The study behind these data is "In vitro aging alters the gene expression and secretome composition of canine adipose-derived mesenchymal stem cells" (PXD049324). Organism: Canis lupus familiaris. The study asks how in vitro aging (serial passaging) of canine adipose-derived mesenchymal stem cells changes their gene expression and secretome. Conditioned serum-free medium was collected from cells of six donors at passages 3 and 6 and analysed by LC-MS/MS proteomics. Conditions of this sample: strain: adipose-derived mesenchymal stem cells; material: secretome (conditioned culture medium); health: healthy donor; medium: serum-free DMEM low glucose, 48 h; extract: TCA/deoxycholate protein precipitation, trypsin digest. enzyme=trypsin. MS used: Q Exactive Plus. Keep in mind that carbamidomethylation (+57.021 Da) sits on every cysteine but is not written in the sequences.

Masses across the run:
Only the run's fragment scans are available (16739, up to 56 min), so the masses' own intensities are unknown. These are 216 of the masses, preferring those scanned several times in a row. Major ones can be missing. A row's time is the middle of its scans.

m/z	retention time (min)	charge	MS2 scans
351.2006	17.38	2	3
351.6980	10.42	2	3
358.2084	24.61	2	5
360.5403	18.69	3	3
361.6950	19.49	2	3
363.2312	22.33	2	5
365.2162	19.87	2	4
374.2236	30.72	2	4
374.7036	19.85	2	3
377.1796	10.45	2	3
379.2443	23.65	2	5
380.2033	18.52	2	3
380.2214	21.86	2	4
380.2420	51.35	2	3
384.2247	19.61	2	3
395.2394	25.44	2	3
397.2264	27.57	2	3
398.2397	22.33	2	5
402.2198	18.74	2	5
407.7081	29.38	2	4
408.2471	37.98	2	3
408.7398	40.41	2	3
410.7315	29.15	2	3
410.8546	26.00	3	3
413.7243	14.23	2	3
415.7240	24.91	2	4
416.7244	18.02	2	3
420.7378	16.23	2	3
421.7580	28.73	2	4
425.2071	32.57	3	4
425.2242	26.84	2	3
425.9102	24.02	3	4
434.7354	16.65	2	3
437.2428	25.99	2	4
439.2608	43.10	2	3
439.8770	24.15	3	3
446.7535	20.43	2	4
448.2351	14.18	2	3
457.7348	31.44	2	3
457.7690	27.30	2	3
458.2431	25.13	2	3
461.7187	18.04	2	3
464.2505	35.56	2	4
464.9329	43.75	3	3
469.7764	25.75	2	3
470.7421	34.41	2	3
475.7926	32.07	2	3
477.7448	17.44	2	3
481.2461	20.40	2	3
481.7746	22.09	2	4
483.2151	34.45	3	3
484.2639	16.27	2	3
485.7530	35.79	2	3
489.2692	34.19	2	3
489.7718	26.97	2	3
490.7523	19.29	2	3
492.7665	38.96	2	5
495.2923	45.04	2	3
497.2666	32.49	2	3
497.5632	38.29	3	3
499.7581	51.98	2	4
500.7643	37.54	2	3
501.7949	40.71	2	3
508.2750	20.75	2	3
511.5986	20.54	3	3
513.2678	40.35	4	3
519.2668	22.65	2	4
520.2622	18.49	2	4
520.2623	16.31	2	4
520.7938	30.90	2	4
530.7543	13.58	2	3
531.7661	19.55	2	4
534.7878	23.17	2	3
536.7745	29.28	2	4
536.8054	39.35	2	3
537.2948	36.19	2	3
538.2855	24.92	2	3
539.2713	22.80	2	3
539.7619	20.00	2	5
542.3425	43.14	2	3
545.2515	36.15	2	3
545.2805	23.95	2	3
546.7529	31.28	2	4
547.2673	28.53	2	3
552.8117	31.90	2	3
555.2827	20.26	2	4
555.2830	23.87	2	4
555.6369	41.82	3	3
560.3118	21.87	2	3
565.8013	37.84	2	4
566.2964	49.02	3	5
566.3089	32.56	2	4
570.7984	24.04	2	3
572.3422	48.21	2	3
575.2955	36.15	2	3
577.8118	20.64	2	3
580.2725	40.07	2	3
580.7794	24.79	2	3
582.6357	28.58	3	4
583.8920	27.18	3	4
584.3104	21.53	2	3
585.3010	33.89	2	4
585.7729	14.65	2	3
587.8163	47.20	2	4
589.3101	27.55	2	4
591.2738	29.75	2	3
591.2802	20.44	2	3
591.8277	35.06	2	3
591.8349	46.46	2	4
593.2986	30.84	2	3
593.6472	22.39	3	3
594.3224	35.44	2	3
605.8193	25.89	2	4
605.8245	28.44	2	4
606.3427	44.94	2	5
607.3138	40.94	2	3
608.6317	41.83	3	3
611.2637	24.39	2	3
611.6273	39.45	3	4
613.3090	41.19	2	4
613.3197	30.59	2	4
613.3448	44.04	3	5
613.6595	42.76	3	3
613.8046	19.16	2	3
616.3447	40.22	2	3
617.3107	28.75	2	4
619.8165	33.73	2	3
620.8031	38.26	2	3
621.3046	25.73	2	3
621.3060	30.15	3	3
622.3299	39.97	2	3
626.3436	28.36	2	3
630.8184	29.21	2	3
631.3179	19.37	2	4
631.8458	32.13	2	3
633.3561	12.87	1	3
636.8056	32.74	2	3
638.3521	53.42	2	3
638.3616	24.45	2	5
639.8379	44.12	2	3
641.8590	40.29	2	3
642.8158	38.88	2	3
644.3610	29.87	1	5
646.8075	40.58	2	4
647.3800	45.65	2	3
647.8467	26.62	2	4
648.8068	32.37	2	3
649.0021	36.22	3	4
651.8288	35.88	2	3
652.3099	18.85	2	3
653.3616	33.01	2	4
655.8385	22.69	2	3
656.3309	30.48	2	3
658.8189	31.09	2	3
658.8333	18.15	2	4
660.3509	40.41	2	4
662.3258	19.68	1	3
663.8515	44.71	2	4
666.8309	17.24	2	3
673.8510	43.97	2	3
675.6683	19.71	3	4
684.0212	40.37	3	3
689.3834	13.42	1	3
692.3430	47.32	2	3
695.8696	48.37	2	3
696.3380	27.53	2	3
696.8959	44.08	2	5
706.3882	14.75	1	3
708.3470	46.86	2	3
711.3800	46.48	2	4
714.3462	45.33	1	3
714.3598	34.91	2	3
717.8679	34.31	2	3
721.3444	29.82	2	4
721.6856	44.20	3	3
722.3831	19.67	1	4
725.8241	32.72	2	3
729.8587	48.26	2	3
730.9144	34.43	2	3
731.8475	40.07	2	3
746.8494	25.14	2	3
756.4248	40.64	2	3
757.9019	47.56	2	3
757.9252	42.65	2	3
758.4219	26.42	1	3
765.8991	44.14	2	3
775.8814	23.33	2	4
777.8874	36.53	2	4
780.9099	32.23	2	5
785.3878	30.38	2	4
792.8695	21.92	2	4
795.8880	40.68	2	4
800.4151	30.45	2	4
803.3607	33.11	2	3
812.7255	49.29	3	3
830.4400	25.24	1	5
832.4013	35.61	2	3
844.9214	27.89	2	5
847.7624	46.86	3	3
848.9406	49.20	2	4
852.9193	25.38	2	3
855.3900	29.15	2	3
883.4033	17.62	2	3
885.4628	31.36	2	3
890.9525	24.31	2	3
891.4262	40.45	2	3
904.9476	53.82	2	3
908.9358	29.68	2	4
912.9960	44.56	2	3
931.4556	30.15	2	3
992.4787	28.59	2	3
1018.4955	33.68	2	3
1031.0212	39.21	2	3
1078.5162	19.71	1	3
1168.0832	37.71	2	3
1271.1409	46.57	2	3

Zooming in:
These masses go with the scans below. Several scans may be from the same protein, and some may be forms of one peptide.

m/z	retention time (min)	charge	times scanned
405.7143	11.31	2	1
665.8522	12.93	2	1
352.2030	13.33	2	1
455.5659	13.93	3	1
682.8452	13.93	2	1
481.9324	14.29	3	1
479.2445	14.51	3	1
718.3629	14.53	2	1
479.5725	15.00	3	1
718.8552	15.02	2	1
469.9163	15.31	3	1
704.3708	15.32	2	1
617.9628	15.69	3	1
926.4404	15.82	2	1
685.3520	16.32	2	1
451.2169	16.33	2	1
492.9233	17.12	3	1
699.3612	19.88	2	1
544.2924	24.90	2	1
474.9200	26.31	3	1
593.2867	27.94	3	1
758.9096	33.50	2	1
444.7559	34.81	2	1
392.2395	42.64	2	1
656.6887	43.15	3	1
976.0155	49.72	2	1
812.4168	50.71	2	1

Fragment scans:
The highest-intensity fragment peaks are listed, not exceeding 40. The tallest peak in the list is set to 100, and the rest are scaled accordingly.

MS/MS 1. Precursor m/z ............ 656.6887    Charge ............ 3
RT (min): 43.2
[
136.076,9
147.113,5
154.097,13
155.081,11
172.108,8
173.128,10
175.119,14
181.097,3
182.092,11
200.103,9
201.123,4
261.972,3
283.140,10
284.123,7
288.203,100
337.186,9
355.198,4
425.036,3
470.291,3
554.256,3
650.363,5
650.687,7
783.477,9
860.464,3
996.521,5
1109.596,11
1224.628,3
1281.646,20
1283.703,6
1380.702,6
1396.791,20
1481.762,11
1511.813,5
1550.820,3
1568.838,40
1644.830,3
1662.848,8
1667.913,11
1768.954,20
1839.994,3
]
Annotation: {"155.081": "PG internal", "172.108": "a2", "173.128": "TV-CO internal", "175.119": "y1", "182.092": "b2-H2O", "200.103": "b2", "201.123": "TV internal", "283.140": "b3-H2O", "284.123": "b3-NH3", "288.203": "y2", "470.291": "y8++", "554.256": "b6-H2O", "650.687": "parent-H2O+++", "783.477": "y7", "1283.703": "y11", "1396.791": "y12", "1511.813": "y13", "1550.820": "y14-H2O", "1568.838": "y14", "1662.848": "b16-H2O", "1667.913": "y15", "1768.954": "y16", "1839.994": "y17"}
Sequence: QATVGDINTERPGLLDLR
Estimated probability: 0.99
Source protein: Acyl-CoA-binding protein (DBI, Q9TQX6)

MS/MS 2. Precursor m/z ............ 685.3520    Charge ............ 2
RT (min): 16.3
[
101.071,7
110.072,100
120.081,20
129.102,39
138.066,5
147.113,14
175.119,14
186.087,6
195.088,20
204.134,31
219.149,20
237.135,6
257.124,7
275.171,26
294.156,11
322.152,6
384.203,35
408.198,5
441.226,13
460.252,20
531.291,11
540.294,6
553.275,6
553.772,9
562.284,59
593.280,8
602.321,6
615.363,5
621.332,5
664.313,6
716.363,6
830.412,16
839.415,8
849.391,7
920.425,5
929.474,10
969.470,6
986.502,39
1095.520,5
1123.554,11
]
Annotation: {"101.071": "imm(Q)", "110.072": "imm(H)", "120.081": "imm(F)", "129.102": "y1-H2O", "147.113": "y1", "186.087": "NA internal", "195.088": "HG internal", "204.134": "y2", "219.149": "a2", "237.135": "VH internal", "257.124": "NAA internal", "275.171": "y3", "294.156": "VHG internal", "384.203": "b3", "408.198": "HGVN internal", "441.226": "b4", "460.252": "y5", "531.291": "y6", "540.294": "b5", "553.772": "y12-NH3++", "562.284": "y12++", "602.321": "y7", "716.363": "y8", "830.412": "y9", "839.415": "b8", "929.474": "y10", "969.470": "y11-NH3", "986.502": "y11", "1095.520": "b11", "1123.554": "y12"}
Sequence: FVHGVNNAAGQAGK
Estimated probability: 0.99
Source protein: a variant or close relative of Suprabasin (SBSN, A0A8C0PM68)

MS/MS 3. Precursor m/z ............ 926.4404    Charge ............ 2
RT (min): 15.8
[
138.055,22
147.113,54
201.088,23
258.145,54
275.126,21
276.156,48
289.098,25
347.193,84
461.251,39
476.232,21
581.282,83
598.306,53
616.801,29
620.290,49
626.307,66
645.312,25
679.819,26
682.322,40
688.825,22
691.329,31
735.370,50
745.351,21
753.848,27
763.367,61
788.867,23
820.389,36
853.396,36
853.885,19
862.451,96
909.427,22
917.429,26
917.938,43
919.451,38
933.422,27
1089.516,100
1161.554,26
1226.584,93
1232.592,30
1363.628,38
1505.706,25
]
Annotation: {"147.113": "y1", "201.088": "EA internal", "258.145": "y2-H2O", "275.126": "HH internal", "276.156": "y2", "347.193": "y3", "476.232": "y4", "581.282": "b11++", "598.306": "a6", "616.801": "b12++", "620.290": "y6", "626.307": "b6", "645.312": "b13++", "679.819": "b14-H2O++", "682.322": "y13++", "688.825": "b14++", "691.329": "y7", "735.370": "a7", "745.351": "b7-H2O", "763.367": "b7", "788.867": "b16++", "820.389": "b8", "853.396": "b17++", "917.429": "parent-H2O++", "917.938": "parent-NH3++", "919.451": "b9", "933.422": "y9", "1089.516": "y11", "1161.554": "b11", "1226.584": "y12", "1232.592": "b12", "1363.628": "y13", "1505.706": "b15"}
Sequence: FGQGVHHGVNQAGSEAEK
Estimated probability: 0.99
Source protein: Suprabasin (SBSN, A0A8C0PM68)

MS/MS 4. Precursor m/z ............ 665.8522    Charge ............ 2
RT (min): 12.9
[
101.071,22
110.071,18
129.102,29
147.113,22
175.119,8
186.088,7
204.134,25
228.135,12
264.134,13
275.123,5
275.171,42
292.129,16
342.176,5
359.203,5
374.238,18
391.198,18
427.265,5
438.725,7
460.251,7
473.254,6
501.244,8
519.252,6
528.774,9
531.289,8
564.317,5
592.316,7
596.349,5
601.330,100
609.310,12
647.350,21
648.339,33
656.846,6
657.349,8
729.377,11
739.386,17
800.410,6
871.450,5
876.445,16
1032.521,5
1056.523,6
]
Annotation: {"101.071": "imm(Q)", "110.071": "imm(H)", "129.102": "y1-H2O", "147.113": "y1", "186.088": "GQ internal", "204.134": "y2", "275.123": "HH internal", "275.171": "y3", "342.176": "GQGV internal", "438.725": "y9++", "460.251": "y5", "528.774": "b11++", "531.289": "y6", "592.316": "b6", "609.310": "y13++", "656.846": "parent-H2O++", "657.349": "parent-NH3++", "729.377": "b7", "739.386": "y8", "800.410": "b8", "871.450": "b9", "876.445": "y9", "1032.521": "y11", "1056.523": "b11"}
Sequence: LGQGVHHAAGQAGK
Estimated probability: 0.99
Source protein: Suprabasin (SBSN, A0A8C0PM68)

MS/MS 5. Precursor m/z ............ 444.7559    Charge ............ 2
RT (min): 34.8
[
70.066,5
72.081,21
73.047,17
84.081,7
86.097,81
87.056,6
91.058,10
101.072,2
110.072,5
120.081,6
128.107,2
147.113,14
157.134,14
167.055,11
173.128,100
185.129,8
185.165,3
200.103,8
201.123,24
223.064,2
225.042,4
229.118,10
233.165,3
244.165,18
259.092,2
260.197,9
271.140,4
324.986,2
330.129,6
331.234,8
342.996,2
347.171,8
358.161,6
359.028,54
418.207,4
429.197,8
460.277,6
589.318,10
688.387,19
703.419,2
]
Annotation: none
Sequence: no confident match

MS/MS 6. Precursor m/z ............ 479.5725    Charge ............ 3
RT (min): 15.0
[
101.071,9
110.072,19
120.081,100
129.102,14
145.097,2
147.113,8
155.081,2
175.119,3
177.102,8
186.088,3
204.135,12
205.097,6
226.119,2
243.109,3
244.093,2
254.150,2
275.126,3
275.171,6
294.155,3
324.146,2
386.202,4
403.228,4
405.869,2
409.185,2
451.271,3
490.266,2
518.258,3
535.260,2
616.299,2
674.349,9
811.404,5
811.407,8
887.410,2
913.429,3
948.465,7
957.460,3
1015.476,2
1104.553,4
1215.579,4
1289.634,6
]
Annotation: {"101.071": "imm(Q)", "110.072": "imm(H)", "120.081": "imm(F)", "129.102": "y1-H2O", "147.113": "y1", "177.102": "a2", "186.088": "GQ internal", "204.135": "y2", "205.097": "b2", "243.109": "GQG internal", "244.093": "DQ internal", "275.126": "HH internal", "275.171": "y3", "294.155": "GVH internal", "386.202": "y4-NH3", "403.228": "y4", "409.185": "HGVD internal", "518.258": "y5", "674.349": "y7", "811.404": "y8", "948.465": "y9", "1104.553": "y11", "1289.634": "y13"}
Sequence: FGQGVHHGVDQAGK
Estimated probability: 0.99
Source protein: Suprabasin (SBSN, A0A8C0PM68)

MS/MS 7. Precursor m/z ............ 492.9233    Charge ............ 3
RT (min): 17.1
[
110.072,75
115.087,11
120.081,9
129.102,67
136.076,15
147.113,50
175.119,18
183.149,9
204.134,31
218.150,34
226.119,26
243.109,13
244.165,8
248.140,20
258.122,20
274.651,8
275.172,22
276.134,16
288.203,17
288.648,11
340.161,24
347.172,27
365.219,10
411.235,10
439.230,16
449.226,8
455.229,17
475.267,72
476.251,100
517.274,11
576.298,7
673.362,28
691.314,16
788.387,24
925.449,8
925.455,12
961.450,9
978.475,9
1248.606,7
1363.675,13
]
Annotation: {"110.072": "imm(H)", "129.102": "y1-H2O", "147.113": "y1", "183.149": "a2", "204.134": "y2", "275.172": "y3", "340.161": "PQN internal", "439.230": "PQNV internal", "455.229": "y13+++", "517.274": "y5", "673.362": "y7", "691.314": "PQNVHN(+0.98) internal", "788.387": "y8", "925.449": "y9", "1363.675": "y13"}
Sequence: LPQNVHN(+0.98)GVNQAGK
Estimated probability: 0.99
Source protein: Suprabasin (SBSN, A0A8C0PM68)

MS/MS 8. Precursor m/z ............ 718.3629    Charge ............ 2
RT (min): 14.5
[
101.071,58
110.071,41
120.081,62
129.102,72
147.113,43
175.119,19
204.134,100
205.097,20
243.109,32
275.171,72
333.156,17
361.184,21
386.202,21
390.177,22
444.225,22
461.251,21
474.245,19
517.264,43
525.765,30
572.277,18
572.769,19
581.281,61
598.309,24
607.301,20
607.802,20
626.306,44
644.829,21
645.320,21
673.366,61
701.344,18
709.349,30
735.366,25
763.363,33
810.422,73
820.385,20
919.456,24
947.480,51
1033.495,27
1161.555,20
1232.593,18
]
Annotation: {"101.071": "imm(Q)", "110.071": "imm(H)", "120.081": "imm(F)", "129.102": "y1-H2O", "147.113": "y1", "204.134": "y2", "205.097": "b2", "243.109": "NQ internal", "275.171": "y3", "333.156": "b3", "386.202": "y4-NH3", "390.177": "b4", "474.245": "y9++", "572.277": "b11-H2O++", "572.769": "b11-NH3++", "581.281": "b11++", "598.309": "a6", "626.306": "b6", "644.829": "y13++", "673.366": "y7", "735.366": "a7", "763.363": "b7", "810.422": "y8", "820.385": "b8", "919.456": "b9", "947.480": "y9", "1033.495": "b10", "1161.555": "b11", "1232.593": "b12"}
Sequence: FGQGVHHGVNQAGK
Estimated probability: 0.99
Source protein: Suprabasin (SBSN, A0A8C0PM68)

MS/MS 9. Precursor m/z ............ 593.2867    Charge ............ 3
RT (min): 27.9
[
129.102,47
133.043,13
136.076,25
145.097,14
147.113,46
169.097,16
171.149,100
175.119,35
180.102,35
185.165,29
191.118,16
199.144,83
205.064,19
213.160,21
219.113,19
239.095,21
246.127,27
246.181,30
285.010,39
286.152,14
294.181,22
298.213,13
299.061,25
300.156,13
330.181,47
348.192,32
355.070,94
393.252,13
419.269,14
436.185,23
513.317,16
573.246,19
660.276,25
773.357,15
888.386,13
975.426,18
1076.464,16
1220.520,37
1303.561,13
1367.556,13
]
Annotation: {"129.102": "y1-H2O", "133.043": "imm(C(cam))", "147.113": "y1", "171.149": "a2", "199.144": "b2", "298.213": "b3", "436.185": "y3", "573.246": "y4", "660.276": "y5", "773.357": "y6", "888.386": "y7", "975.426": "y8", "1076.464": "y9", "1220.520": "y11", "1303.561": "y12-CH4SO", "1367.556": "y12"}
Sequence: VVVLM(+15.99)GSTSDLSHCEK
Estimated probability: 0.99
Source protein: Bifunctional phosphoribosylaminoimidazole carboxylase/phosphoribosylaminoimidazole succinocarboxamide synthetase (CRACD, A0A8C0SWT6)

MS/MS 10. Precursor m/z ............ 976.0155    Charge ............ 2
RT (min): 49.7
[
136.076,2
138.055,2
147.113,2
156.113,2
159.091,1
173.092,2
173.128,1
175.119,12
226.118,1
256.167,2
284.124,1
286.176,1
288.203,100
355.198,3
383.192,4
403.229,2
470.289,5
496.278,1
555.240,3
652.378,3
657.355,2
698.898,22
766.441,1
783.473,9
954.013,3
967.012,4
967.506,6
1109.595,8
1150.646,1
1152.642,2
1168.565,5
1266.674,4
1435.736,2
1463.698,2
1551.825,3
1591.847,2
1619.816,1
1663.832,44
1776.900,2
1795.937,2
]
Relative to scan 1, this peptide measures about 17.03 Da lighter. The peaks in common include that scan's y1, y2 and y7.
Annotation: {"173.092": "AT internal", "175.119": "y1", "284.124": "b3", "288.203": "y2", "355.198": "a4", "383.192": "b4", "403.229": "y3", "496.278": "PGLLD internal", "555.240": "b6", "698.898": "y12++", "766.441": "y7-NH3", "783.473": "y7", "967.012": "parent-H2O++", "967.506": "parent-NH3++", "1152.642": "y10-NH3", "1168.565": "b11", "1266.674": "y11-NH3", "1551.825": "y14-NH3", "1663.832": "b16", "1776.900": "b17"}
Sequence: (-17.03)-QATVGDINTERPGLLDLR
Estimated probability: 0.90
Source protein: Acyl-CoA-binding protein (DBI, Q9TQX6)

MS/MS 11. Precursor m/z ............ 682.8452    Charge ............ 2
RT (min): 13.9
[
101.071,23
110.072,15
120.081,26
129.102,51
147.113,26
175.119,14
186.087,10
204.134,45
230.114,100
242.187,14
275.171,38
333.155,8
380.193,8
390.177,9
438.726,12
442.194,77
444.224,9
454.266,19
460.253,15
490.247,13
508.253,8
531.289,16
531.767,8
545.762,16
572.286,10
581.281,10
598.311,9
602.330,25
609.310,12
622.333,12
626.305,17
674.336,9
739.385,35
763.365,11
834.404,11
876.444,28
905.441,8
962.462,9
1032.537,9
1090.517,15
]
Annotation: {"101.071": "imm(Q)", "110.072": "imm(H)", "120.081": "imm(F)", "129.102": "y1-H2O", "147.113": "y1", "186.087": "GQ internal", "204.134": "y2", "275.171": "y3", "333.155": "b3", "390.177": "b4", "438.726": "y9++", "460.253": "y5", "508.253": "y11-NH3++", "531.289": "y6", "545.762": "b11++", "581.281": "b12++", "598.311": "a6", "602.330": "y7", "609.310": "y13++", "626.305": "b6", "674.336": "parent-NH3++", "739.385": "y8", "763.365": "b7", "834.404": "b8", "876.444": "y9", "905.441": "b9", "962.462": "b10", "1032.537": "y11", "1090.517": "b11"}
Sequence: FGQGVHHAAGQAGK
Estimated probability: 0.99
Source protein: Suprabasin (SBSN, A0A8C0PM68)

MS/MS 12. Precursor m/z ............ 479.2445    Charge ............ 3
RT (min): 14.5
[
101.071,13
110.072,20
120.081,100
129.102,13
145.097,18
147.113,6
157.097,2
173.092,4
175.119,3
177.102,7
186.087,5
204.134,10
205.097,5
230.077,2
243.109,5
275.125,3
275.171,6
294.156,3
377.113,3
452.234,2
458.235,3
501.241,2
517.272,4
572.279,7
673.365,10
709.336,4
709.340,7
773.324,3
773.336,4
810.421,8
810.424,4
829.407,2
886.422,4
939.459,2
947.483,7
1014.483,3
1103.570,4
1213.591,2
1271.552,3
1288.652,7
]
The same neutral mass as scan 8, in a different charge state and at about the same time. Recurring here: scan 8's b2, y1, y2, y3, y7, y8 and y9.
Annotation: {"101.071": "imm(Q)", "110.072": "imm(H)", "120.081": "imm(F)", "129.102": "y1-H2O", "147.113": "y1", "157.097": "GV internal", "177.102": "a2", "186.087": "GQ internal", "204.134": "y2", "205.097": "b2", "243.109": "NQ internal", "275.125": "HH internal", "275.171": "y3", "294.156": "GVH internal", "517.272": "y5", "572.279": "b11-H2O++", "673.365": "y7", "810.421": "y8", "947.483": "y9", "1103.570": "y11", "1288.652": "y13"}
Sequence: FGQGVHHGVNQAGK
Estimated probability: 0.99
Source protein: Suprabasin (SBSN, A0A8C0PM68)

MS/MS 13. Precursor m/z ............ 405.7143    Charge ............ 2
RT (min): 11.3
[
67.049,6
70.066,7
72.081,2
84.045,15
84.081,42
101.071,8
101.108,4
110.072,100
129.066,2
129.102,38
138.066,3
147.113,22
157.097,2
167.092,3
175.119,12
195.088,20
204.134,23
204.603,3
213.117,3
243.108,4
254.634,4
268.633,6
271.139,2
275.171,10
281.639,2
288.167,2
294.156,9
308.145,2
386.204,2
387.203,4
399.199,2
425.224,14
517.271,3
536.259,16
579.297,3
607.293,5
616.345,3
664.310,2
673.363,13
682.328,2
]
Against scan 8, this peptide measures about 625.30 Da lighter. Shared peaks include scan 8's y1, y2, y3 and y7. Moved by the same mass, divided by the ion's charge: that scan's b8 to 195.088 (b2 here), b9 to 294.156 (b3 here), b11 to 536.259 (b5 here), b11++ to 268.633 (b5++ here), b12 to 607.293 (b6 here).
Annotation: {"72.081": "imm(V)", "84.045": "imm(Q-NH3)", "84.081": "imm(K-NH3)", "101.071": "imm(Q)", "101.108": "imm(K)", "110.072": "imm(H)", "129.066": "AG internal", "129.102": "y1-H2O", "147.113": "y1", "157.097": "GV internal", "167.092": "a2", "195.088": "b2", "204.134": "y2", "204.603": "b4++", "243.108": "NQ internal", "268.633": "b5++", "271.139": "GVN internal", "275.171": "y3", "294.156": "b3", "386.204": "y4-NH3", "399.199": "GVNQ internal", "517.271": "y5", "536.259": "b5", "579.297": "a6", "607.293": "b6", "616.345": "y6", "664.310": "b7", "673.363": "y7"}
Sequence: HGVNQAGK
Estimated probability: 0.99
Source protein: Suprabasin (SBSN, A0A8C0PM68)

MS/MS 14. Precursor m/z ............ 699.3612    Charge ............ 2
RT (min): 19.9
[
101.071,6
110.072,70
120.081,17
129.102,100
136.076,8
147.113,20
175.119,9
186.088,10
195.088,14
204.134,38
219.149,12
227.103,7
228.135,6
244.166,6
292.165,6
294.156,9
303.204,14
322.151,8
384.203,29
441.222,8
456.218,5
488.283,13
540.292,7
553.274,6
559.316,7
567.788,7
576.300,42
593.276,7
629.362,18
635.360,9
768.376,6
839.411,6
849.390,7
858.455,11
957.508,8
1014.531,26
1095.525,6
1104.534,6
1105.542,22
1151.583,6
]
Annotation: {"101.071": "imm(Q)", "110.072": "imm(H)", "120.081": "imm(F)", "129.102": "y1-H2O", "147.113": "y1", "186.088": "NA internal", "195.088": "HG internal", "204.134": "y2", "219.149": "a2", "228.135": "QV internal", "294.156": "VHG internal", "303.204": "y3", "384.203": "b3", "441.222": "b4", "488.283": "y5", "540.292": "b5", "559.316": "y6", "567.788": "y12-NH3++", "576.300": "y12++", "768.376": "b7", "839.411": "b8", "858.455": "y9", "957.508": "y10", "1014.531": "y11", "1095.525": "b11", "1151.583": "y12"}
Sequence: FVHGVNNAAGQVGK
Estimated probability: 0.90
Source protein: Suprabasin (SBSN, A0A8C0PM68)

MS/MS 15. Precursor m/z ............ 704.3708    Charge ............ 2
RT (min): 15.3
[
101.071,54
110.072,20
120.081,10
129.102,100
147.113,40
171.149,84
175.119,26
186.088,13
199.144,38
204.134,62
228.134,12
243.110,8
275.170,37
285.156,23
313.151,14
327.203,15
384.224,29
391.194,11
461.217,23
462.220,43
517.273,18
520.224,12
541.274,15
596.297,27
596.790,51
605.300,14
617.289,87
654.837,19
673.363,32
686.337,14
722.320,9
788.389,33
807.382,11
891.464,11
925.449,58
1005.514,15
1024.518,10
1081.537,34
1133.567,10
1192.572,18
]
Annotation: {"101.071": "imm(Q)", "110.072": "imm(H)", "129.102": "y1-H2O", "147.113": "y1", "171.149": "a2", "186.088": "QG internal", "199.144": "b2", "204.134": "y2", "228.134": "VQ internal", "243.110": "NQ internal", "275.170": "y3", "285.156": "VQG internal", "327.203": "b3", "384.224": "b4", "517.273": "y5", "541.274": "y11++", "596.297": "y12-H2O++", "596.790": "y12-NH3++", "605.300": "y12++", "654.837": "y13++", "673.363": "y7", "788.389": "y8", "891.464": "b9", "925.449": "y9", "1005.514": "b10", "1024.518": "y10", "1081.537": "y11", "1133.567": "b11", "1192.572": "y12-NH3"}
Sequence: VVQGVHDGVNQAGK
Estimated probability: 0.99
Source protein: Suprabasin (SBSN, A0A8C0PM68)

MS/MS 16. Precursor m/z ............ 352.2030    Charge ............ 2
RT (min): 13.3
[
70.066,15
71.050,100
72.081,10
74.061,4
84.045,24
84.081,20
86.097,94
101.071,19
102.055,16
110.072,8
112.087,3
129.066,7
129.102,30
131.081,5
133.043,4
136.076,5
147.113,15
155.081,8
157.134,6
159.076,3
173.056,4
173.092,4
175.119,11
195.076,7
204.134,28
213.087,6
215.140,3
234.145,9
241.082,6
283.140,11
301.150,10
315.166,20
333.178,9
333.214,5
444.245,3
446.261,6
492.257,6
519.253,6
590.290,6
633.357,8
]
Annotation: {"72.081": "imm(V)", "84.045": "imm(E-H2O)", "84.081": "imm(K-NH3)", "86.097": "imm(L/I)", "102.055": "imm(E)", "129.102": "y1-H2O", "147.113": "y1", "315.166": "b4", "446.261": "y4"}
Sequence: VASGELK
Estimated probability: 0.60
Competing matches: TGVELGK, 0.10; another sequence or form, 0.30
Another sequence also explains some of the peaks.
Source protein: Histone deacetylase (HDAC9, A0A8I3MTB6), if the peptide is right

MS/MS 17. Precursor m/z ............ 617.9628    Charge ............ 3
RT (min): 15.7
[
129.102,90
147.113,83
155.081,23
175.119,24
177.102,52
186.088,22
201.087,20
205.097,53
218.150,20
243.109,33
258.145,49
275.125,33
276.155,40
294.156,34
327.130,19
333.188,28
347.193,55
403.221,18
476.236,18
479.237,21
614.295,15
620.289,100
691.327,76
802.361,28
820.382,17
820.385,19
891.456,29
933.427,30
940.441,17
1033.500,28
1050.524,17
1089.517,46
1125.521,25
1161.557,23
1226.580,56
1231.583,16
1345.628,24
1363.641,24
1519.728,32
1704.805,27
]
The same neutral mass as scan 3, in a different charge state and at about the same time. The peaks in common include scan 3's y3, y4, y6, y7, y9, y11, y12 and y13.
Annotation: {"129.102": "y1-H2O", "147.113": "y1", "177.102": "a2", "186.088": "GQ internal", "201.087": "EA internal", "205.097": "b2", "243.109": "NQ internal", "258.145": "y2-H2O", "275.125": "HH internal", "276.155": "y2", "294.156": "GVH internal", "347.193": "y3", "476.236": "y4", "620.289": "y6", "691.327": "y7", "820.385": "b8", "933.427": "y9", "1033.500": "b10", "1089.517": "y11", "1161.557": "b11", "1226.580": "y12", "1345.628": "y13-H2O", "1363.641": "y13", "1519.728": "y15", "1704.805": "y17"}
Sequence: FGQGVHHGVNQAGSEAEK
Estimated probability: 0.99
Source protein: Suprabasin (SBSN, A0A8C0PM68)

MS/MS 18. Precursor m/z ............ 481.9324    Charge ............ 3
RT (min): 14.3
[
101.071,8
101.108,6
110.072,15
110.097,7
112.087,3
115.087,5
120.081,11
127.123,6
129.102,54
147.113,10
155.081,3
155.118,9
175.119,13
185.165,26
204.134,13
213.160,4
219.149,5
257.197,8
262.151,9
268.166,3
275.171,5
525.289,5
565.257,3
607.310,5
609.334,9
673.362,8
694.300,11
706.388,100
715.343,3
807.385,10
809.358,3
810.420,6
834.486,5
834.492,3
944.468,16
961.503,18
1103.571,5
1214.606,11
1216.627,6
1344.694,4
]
Against scan 13, the neutral mass is about 633.36 Da heavier. Shared peaks include scan 13's y1, y2, y3 and y7.
Annotation: {"101.071": "imm(Q)", "101.108": "imm(K)", "110.072": "imm(H)", "129.102": "y1-H2O", "147.113": "y1", "185.165": "a2", "204.134": "y2", "213.160": "b2", "275.171": "y3", "673.362": "y7", "810.420": "y8", "1103.571": "y11", "1214.606": "y12-NH3"}
Sequence: VIQGVHHGVNQAGK
Estimated probability: 0.99
Source protein: Suprabasin (SBSN, A0A8C0PM68)

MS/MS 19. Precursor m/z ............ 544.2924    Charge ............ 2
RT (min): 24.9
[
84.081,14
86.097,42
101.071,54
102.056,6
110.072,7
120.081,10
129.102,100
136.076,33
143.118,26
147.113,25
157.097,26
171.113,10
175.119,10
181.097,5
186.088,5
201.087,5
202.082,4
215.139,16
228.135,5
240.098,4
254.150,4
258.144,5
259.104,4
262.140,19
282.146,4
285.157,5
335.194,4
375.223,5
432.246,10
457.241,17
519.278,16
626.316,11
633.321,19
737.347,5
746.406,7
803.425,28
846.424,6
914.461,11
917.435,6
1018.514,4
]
Annotation: {"84.081": "imm(K-NH3)", "86.097": "imm(L/I)", "101.071": "imm(Q)", "129.102": "a2", "143.118": "GL-CO internal", "147.113": "y1", "157.097": "b2", "171.113": "GL internal", "186.088": "QG internal", "202.082": "NS internal", "228.135": "VQ internal", "258.144": "SGL internal", "259.104": "NSG internal", "262.140": "y2", "285.157": "b3", "375.223": "y3", "432.246": "y4", "457.241": "y9-H2O++", "519.278": "y5", "633.321": "y6", "746.406": "y7", "803.425": "y8", "914.461": "y9-NH3"}
Sequence: GVQGLNSGLDK
Estimated probability: 0.99
Source protein: Suprabasin (SBSN, A0A8C0PM68)

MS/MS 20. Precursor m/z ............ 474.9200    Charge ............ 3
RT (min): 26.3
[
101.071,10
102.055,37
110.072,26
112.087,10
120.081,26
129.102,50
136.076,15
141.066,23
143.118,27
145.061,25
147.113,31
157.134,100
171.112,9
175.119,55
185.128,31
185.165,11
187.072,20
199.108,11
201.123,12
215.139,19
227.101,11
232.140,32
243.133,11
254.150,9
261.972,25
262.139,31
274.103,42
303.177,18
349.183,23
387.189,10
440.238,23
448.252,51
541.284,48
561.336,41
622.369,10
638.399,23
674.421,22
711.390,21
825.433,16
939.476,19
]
Annotation: {"102.055": "imm(E)", "110.072": "imm(H)", "112.087": "imm(R-NH3)", "143.118": "GI-CO internal", "157.134": "a2", "171.112": "GI internal", "175.119": "y1", "185.128": "b2", "187.072": "EG internal", "215.139": "IT internal", "232.140": "y2", "243.133": "LE internal", "262.139": "y5-H2O++", "303.177": "y3", "440.238": "y4", "541.284": "y5", "711.390": "y7", "825.433": "y8", "939.476": "y9"}
Sequence: ALEGINNGITHAGR
Estimated probability: 0.99
Source protein: Suprabasin (SBSN, A0A8C0PM68)

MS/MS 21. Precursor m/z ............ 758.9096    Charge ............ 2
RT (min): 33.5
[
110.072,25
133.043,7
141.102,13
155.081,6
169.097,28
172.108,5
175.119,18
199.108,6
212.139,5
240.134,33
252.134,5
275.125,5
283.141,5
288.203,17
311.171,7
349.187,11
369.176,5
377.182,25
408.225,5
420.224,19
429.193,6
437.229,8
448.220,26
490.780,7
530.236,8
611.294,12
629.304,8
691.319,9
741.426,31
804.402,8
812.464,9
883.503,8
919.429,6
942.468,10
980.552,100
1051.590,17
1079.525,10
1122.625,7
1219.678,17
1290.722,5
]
Annotation: {"141.102": "PA-CO internal", "169.097": "PA internal", "175.119": "y1", "199.108": "a2", "240.134": "APA internal", "288.203": "y2", "311.171": "APAA internal", "377.182": "b4-H2O", "408.225": "PAPAA internal", "448.220": "b5-H2O", "490.780": "y10++", "741.426": "y7", "812.464": "y8", "883.503": "y9", "980.552": "y10", "1051.590": "y11", "1122.625": "y12", "1219.678": "y13", "1290.722": "y14"}
Sequence: EPAPAAPAAPAGVEIR
Estimated probability: 0.99
Source protein: Dihydropyrimidinase like 3 (DPYSL3, A0A8I3PFJ6)

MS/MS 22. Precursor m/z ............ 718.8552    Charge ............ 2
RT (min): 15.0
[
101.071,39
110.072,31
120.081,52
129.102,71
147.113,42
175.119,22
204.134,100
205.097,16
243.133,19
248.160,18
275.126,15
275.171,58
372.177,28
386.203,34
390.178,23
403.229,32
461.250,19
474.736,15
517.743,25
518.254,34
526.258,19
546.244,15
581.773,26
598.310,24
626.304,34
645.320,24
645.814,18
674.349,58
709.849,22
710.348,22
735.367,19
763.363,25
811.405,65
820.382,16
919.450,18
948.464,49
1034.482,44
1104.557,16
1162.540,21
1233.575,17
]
Same neutral mass as scan 6, at another charge and at about the same time. The peaks in common include that scan's y2, y3, y4, y5, y7, y8, y9 and y11.
Annotation: {"101.071": "imm(Q)", "110.072": "imm(H)", "120.081": "imm(F)", "129.102": "y1-H2O", "147.113": "y1", "204.134": "y2", "205.097": "b2", "275.126": "HH internal", "275.171": "y3", "386.203": "y4-NH3", "390.178": "b4", "403.229": "y4", "474.736": "y9++", "517.743": "b10++", "518.254": "y5", "581.773": "b11++", "598.310": "a6", "626.304": "b6", "645.320": "y13++", "674.349": "y7", "709.849": "parent-H2O++", "710.348": "parent-NH3++", "735.367": "a7", "763.363": "b7", "811.405": "y8", "820.382": "b8", "919.450": "b9", "948.464": "y9", "1034.482": "b10", "1104.557": "y11", "1162.540": "b11", "1233.575": "b12"}
Sequence: FGQGVHHGVDQAGK
Estimated probability: 0.99
Source protein: Suprabasin (SBSN, A0A8C0PM68)

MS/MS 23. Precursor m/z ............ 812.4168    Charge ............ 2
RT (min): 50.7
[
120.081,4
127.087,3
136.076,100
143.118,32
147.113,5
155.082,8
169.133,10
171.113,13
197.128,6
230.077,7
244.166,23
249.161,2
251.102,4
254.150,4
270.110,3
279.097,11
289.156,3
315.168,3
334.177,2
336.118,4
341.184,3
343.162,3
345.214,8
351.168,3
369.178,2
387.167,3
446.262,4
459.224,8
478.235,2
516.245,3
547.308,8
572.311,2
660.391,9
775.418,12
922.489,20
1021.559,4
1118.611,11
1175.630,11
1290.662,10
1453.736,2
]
Annotation: {"120.081": "imm(F)", "127.087": "GP-CO internal", "136.076": "imm(Y)", "143.118": "a2", "147.113": "y1", "155.082": "GP internal", "169.133": "PV-CO internal", "171.113": "b2", "197.128": "PV internal", "244.166": "y2", "251.102": "YD-CO internal", "254.150": "GPV internal", "270.110": "DGP internal", "279.097": "YD internal", "334.177": "b3", "336.118": "YDG internal", "345.214": "y3", "369.178": "DGPV internal", "446.262": "y4", "459.224": "PVFD internal", "547.308": "y5", "572.311": "PVFDL internal", "660.391": "y6", "775.418": "y7", "922.489": "y8", "1021.559": "y9", "1118.611": "y10", "1175.630": "y11", "1290.662": "y12", "1453.736": "y13"}
Sequence: GLYDGPVFDLTTTPK
Estimated probability: 0.99
Source protein: Dihydropyrimidinase like 3 (DPYSL3, A0A8I3PFJ6)

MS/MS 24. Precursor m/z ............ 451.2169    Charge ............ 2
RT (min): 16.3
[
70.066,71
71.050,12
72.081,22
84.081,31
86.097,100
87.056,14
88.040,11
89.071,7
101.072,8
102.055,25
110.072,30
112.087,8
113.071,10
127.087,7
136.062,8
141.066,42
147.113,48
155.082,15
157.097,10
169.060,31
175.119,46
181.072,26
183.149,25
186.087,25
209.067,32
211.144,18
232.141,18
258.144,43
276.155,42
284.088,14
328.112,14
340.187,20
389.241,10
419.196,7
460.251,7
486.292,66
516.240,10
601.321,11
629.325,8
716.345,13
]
Annotation: {"70.066": "imm(P)", "84.081": "imm(K-NH3)", "86.097": "imm(L/I)", "87.056": "imm(N)", "88.040": "imm(D)", "102.055": "imm(E)", "147.113": "y1", "169.060": "b2-NH3", "183.149": "PI-CO internal", "186.087": "b2", "211.144": "PI internal", "258.144": "y2-H2O", "276.155": "y2", "284.088": "b3-NH3", "328.112": "DDP internal", "340.187": "PIE internal", "389.241": "y3", "486.292": "y4", "601.321": "y5", "716.345": "y6"}
Sequence: ANDDPIEK
Estimated probability: 0.99
Source protein: Suprabasin (SBSN, A0A8C0PM68)

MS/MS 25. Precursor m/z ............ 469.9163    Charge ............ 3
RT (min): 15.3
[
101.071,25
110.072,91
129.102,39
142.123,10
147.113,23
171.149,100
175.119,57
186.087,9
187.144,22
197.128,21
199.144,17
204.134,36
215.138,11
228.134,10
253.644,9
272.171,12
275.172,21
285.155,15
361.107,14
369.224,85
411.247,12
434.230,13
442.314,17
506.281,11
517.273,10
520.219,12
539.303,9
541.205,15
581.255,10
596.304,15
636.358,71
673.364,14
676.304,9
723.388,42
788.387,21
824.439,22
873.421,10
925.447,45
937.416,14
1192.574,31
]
The same neutral mass as scan 15, at another charge and at about the same time. Shared peaks include scan 15's b2, y1, y2, y3, y5, y7, y8 and y9.
Annotation: {"101.071": "imm(Q)", "110.072": "imm(H)", "129.102": "y1-H2O", "147.113": "y1", "171.149": "a2", "186.087": "QG internal", "199.144": "b2", "204.134": "y2", "228.134": "VQ internal", "275.172": "y3", "285.155": "VQG internal", "517.273": "y5", "673.364": "y7", "788.387": "y8", "925.447": "y9", "1192.574": "y12-NH3"}
Sequence: VVQGVHDGVNQAGK
Estimated probability: 0.99
Source protein: Suprabasin (SBSN, A0A8C0PM68)

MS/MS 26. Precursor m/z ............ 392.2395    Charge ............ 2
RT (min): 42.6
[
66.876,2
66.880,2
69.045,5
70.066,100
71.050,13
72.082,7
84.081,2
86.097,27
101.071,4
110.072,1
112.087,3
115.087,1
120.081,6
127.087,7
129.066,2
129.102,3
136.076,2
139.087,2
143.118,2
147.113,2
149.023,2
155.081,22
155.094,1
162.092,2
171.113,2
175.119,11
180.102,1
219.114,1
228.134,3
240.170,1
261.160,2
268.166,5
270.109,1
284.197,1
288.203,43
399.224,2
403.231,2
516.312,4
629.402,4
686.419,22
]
Against scan 10, this peptide measures about 1167.55 Da lighter. Recurring here: scan 10's y1, y2 and y3.
Annotation: {"70.066": "imm(P)", "86.097": "imm(L/I)", "112.087": "imm(R-NH3)", "127.087": "a2", "143.118": "GL-CO internal", "155.081": "b2", "171.113": "GL internal", "175.119": "y1", "240.170": "a3", "268.166": "b3", "284.197": "GLL internal", "288.203": "y2", "399.224": "GLLD internal", "403.231": "y3", "516.312": "y4", "629.402": "y5", "686.419": "y6"}
Sequence: PGLLDLR
Estimated probability: 0.99
Source protein: Acyl-CoA-binding protein (DBI, Q9TQX6)

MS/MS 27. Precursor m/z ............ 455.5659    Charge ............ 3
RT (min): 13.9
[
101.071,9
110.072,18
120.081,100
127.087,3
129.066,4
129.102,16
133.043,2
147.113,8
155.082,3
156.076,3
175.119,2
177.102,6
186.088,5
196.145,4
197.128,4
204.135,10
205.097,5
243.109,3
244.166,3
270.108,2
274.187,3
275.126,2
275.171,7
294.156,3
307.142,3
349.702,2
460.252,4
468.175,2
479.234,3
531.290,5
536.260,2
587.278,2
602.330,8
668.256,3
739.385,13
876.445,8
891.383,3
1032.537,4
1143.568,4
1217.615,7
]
The same neutral mass as scan 11, at another charge and at about the same time. Recurring here: scan 11's y2, y3, y5, y6, y7, y8, y9 and y11.
Annotation: {"101.071": "imm(Q)", "110.072": "imm(H)", "120.081": "imm(F)", "129.066": "AG internal", "129.102": "y1-H2O", "147.113": "y1", "177.102": "a2", "186.088": "GQ internal", "204.135": "y2", "205.097": "b2", "243.109": "GQG internal", "275.126": "HH internal", "275.171": "y3", "294.156": "GVH internal", "460.252": "y5", "531.290": "y6", "602.330": "y7", "739.385": "y8", "876.445": "y9", "1032.537": "y11", "1143.568": "y12-NH3", "1217.615": "y13"}
Sequence: FGQGVHHAAGQAGK
Estimated probability: 0.99
Source protein: Suprabasin (SBSN, A0A8C0PM68)

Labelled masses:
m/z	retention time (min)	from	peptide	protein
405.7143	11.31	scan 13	HGVNQAGK	SBSN
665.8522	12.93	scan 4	LGQGVHHAAGQAGK	SBSN
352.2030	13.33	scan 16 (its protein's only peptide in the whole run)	VASGELK (uncertain)	HDAC9, if the peptide is right (rests on one peptide)
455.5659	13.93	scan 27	FGQGVHHAAGQAGK	SBSN
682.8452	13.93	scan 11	FGQGVHHAAGQAGK	SBSN
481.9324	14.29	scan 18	VIQGVHHGVNQAGK	SBSN
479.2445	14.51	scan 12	FGQGVHHGVNQAGK	SBSN
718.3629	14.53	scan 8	FGQGVHHGVNQAGK	SBSN
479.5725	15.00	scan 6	FGQGVHHGVDQAGK	SBSN
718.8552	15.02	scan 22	FGQGVHHGVDQAGK	SBSN
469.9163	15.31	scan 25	VVQGVHDGVNQAGK	SBSN
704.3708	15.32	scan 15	VVQGVHDGVNQAGK	SBSN
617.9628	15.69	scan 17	FGQGVHHGVNQAGSEAEK	SBSN
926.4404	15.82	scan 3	FGQGVHHGVNQAGSEAEK	SBSN
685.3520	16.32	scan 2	FVHGVNNAAGQAGK	a variant or close relative of SBSN
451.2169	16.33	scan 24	ANDDPIEK	SBSN
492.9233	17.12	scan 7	LPQNVHN(+0.98)GVNQAGK	SBSN
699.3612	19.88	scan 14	FVHGVNNAAGQVGK	SBSN
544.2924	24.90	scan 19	GVQGLNSGLDK	SBSN
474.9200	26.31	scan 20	ALEGINNGITHAGR	SBSN
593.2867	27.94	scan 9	VVVLM(+15.99)GSTSDLSHCEK	CRACD
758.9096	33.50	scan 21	EPAPAAPAAPAGVEIR	DPYSL3
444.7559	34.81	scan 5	no label	-
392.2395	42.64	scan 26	PGLLDLR	DBI
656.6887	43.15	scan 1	QATVGDINTERPGLLDLR	DBI
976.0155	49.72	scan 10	(-17.03)-QATVGDINTERPGLLDLR	DBI
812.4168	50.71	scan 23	GLYDGPVFDLTTTPK	DPYSL3

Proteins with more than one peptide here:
- Scans 1, 10 and 26: 2 peptides of Acyl-CoA-binding protein (DBI, Q9TQX6). These scans cover residues 34-51 of its 87 residues.
- Scans 2, 3, 4, 6, 7, 8, 11, 12, 13, 14, 15, 17, 18, 19, 20, 22, 24, 25 and 27: 14 peptides of Suprabasin (SBSN, A0A8C0PM68) or of its close relatives.
- Scans 21 and 23: 2 peptides of Dihydropyrimidinase like 3 (DPYSL3, A0A8I3PFJ6). These scans cover residues 107-122 and 622-636 of its 695 residues.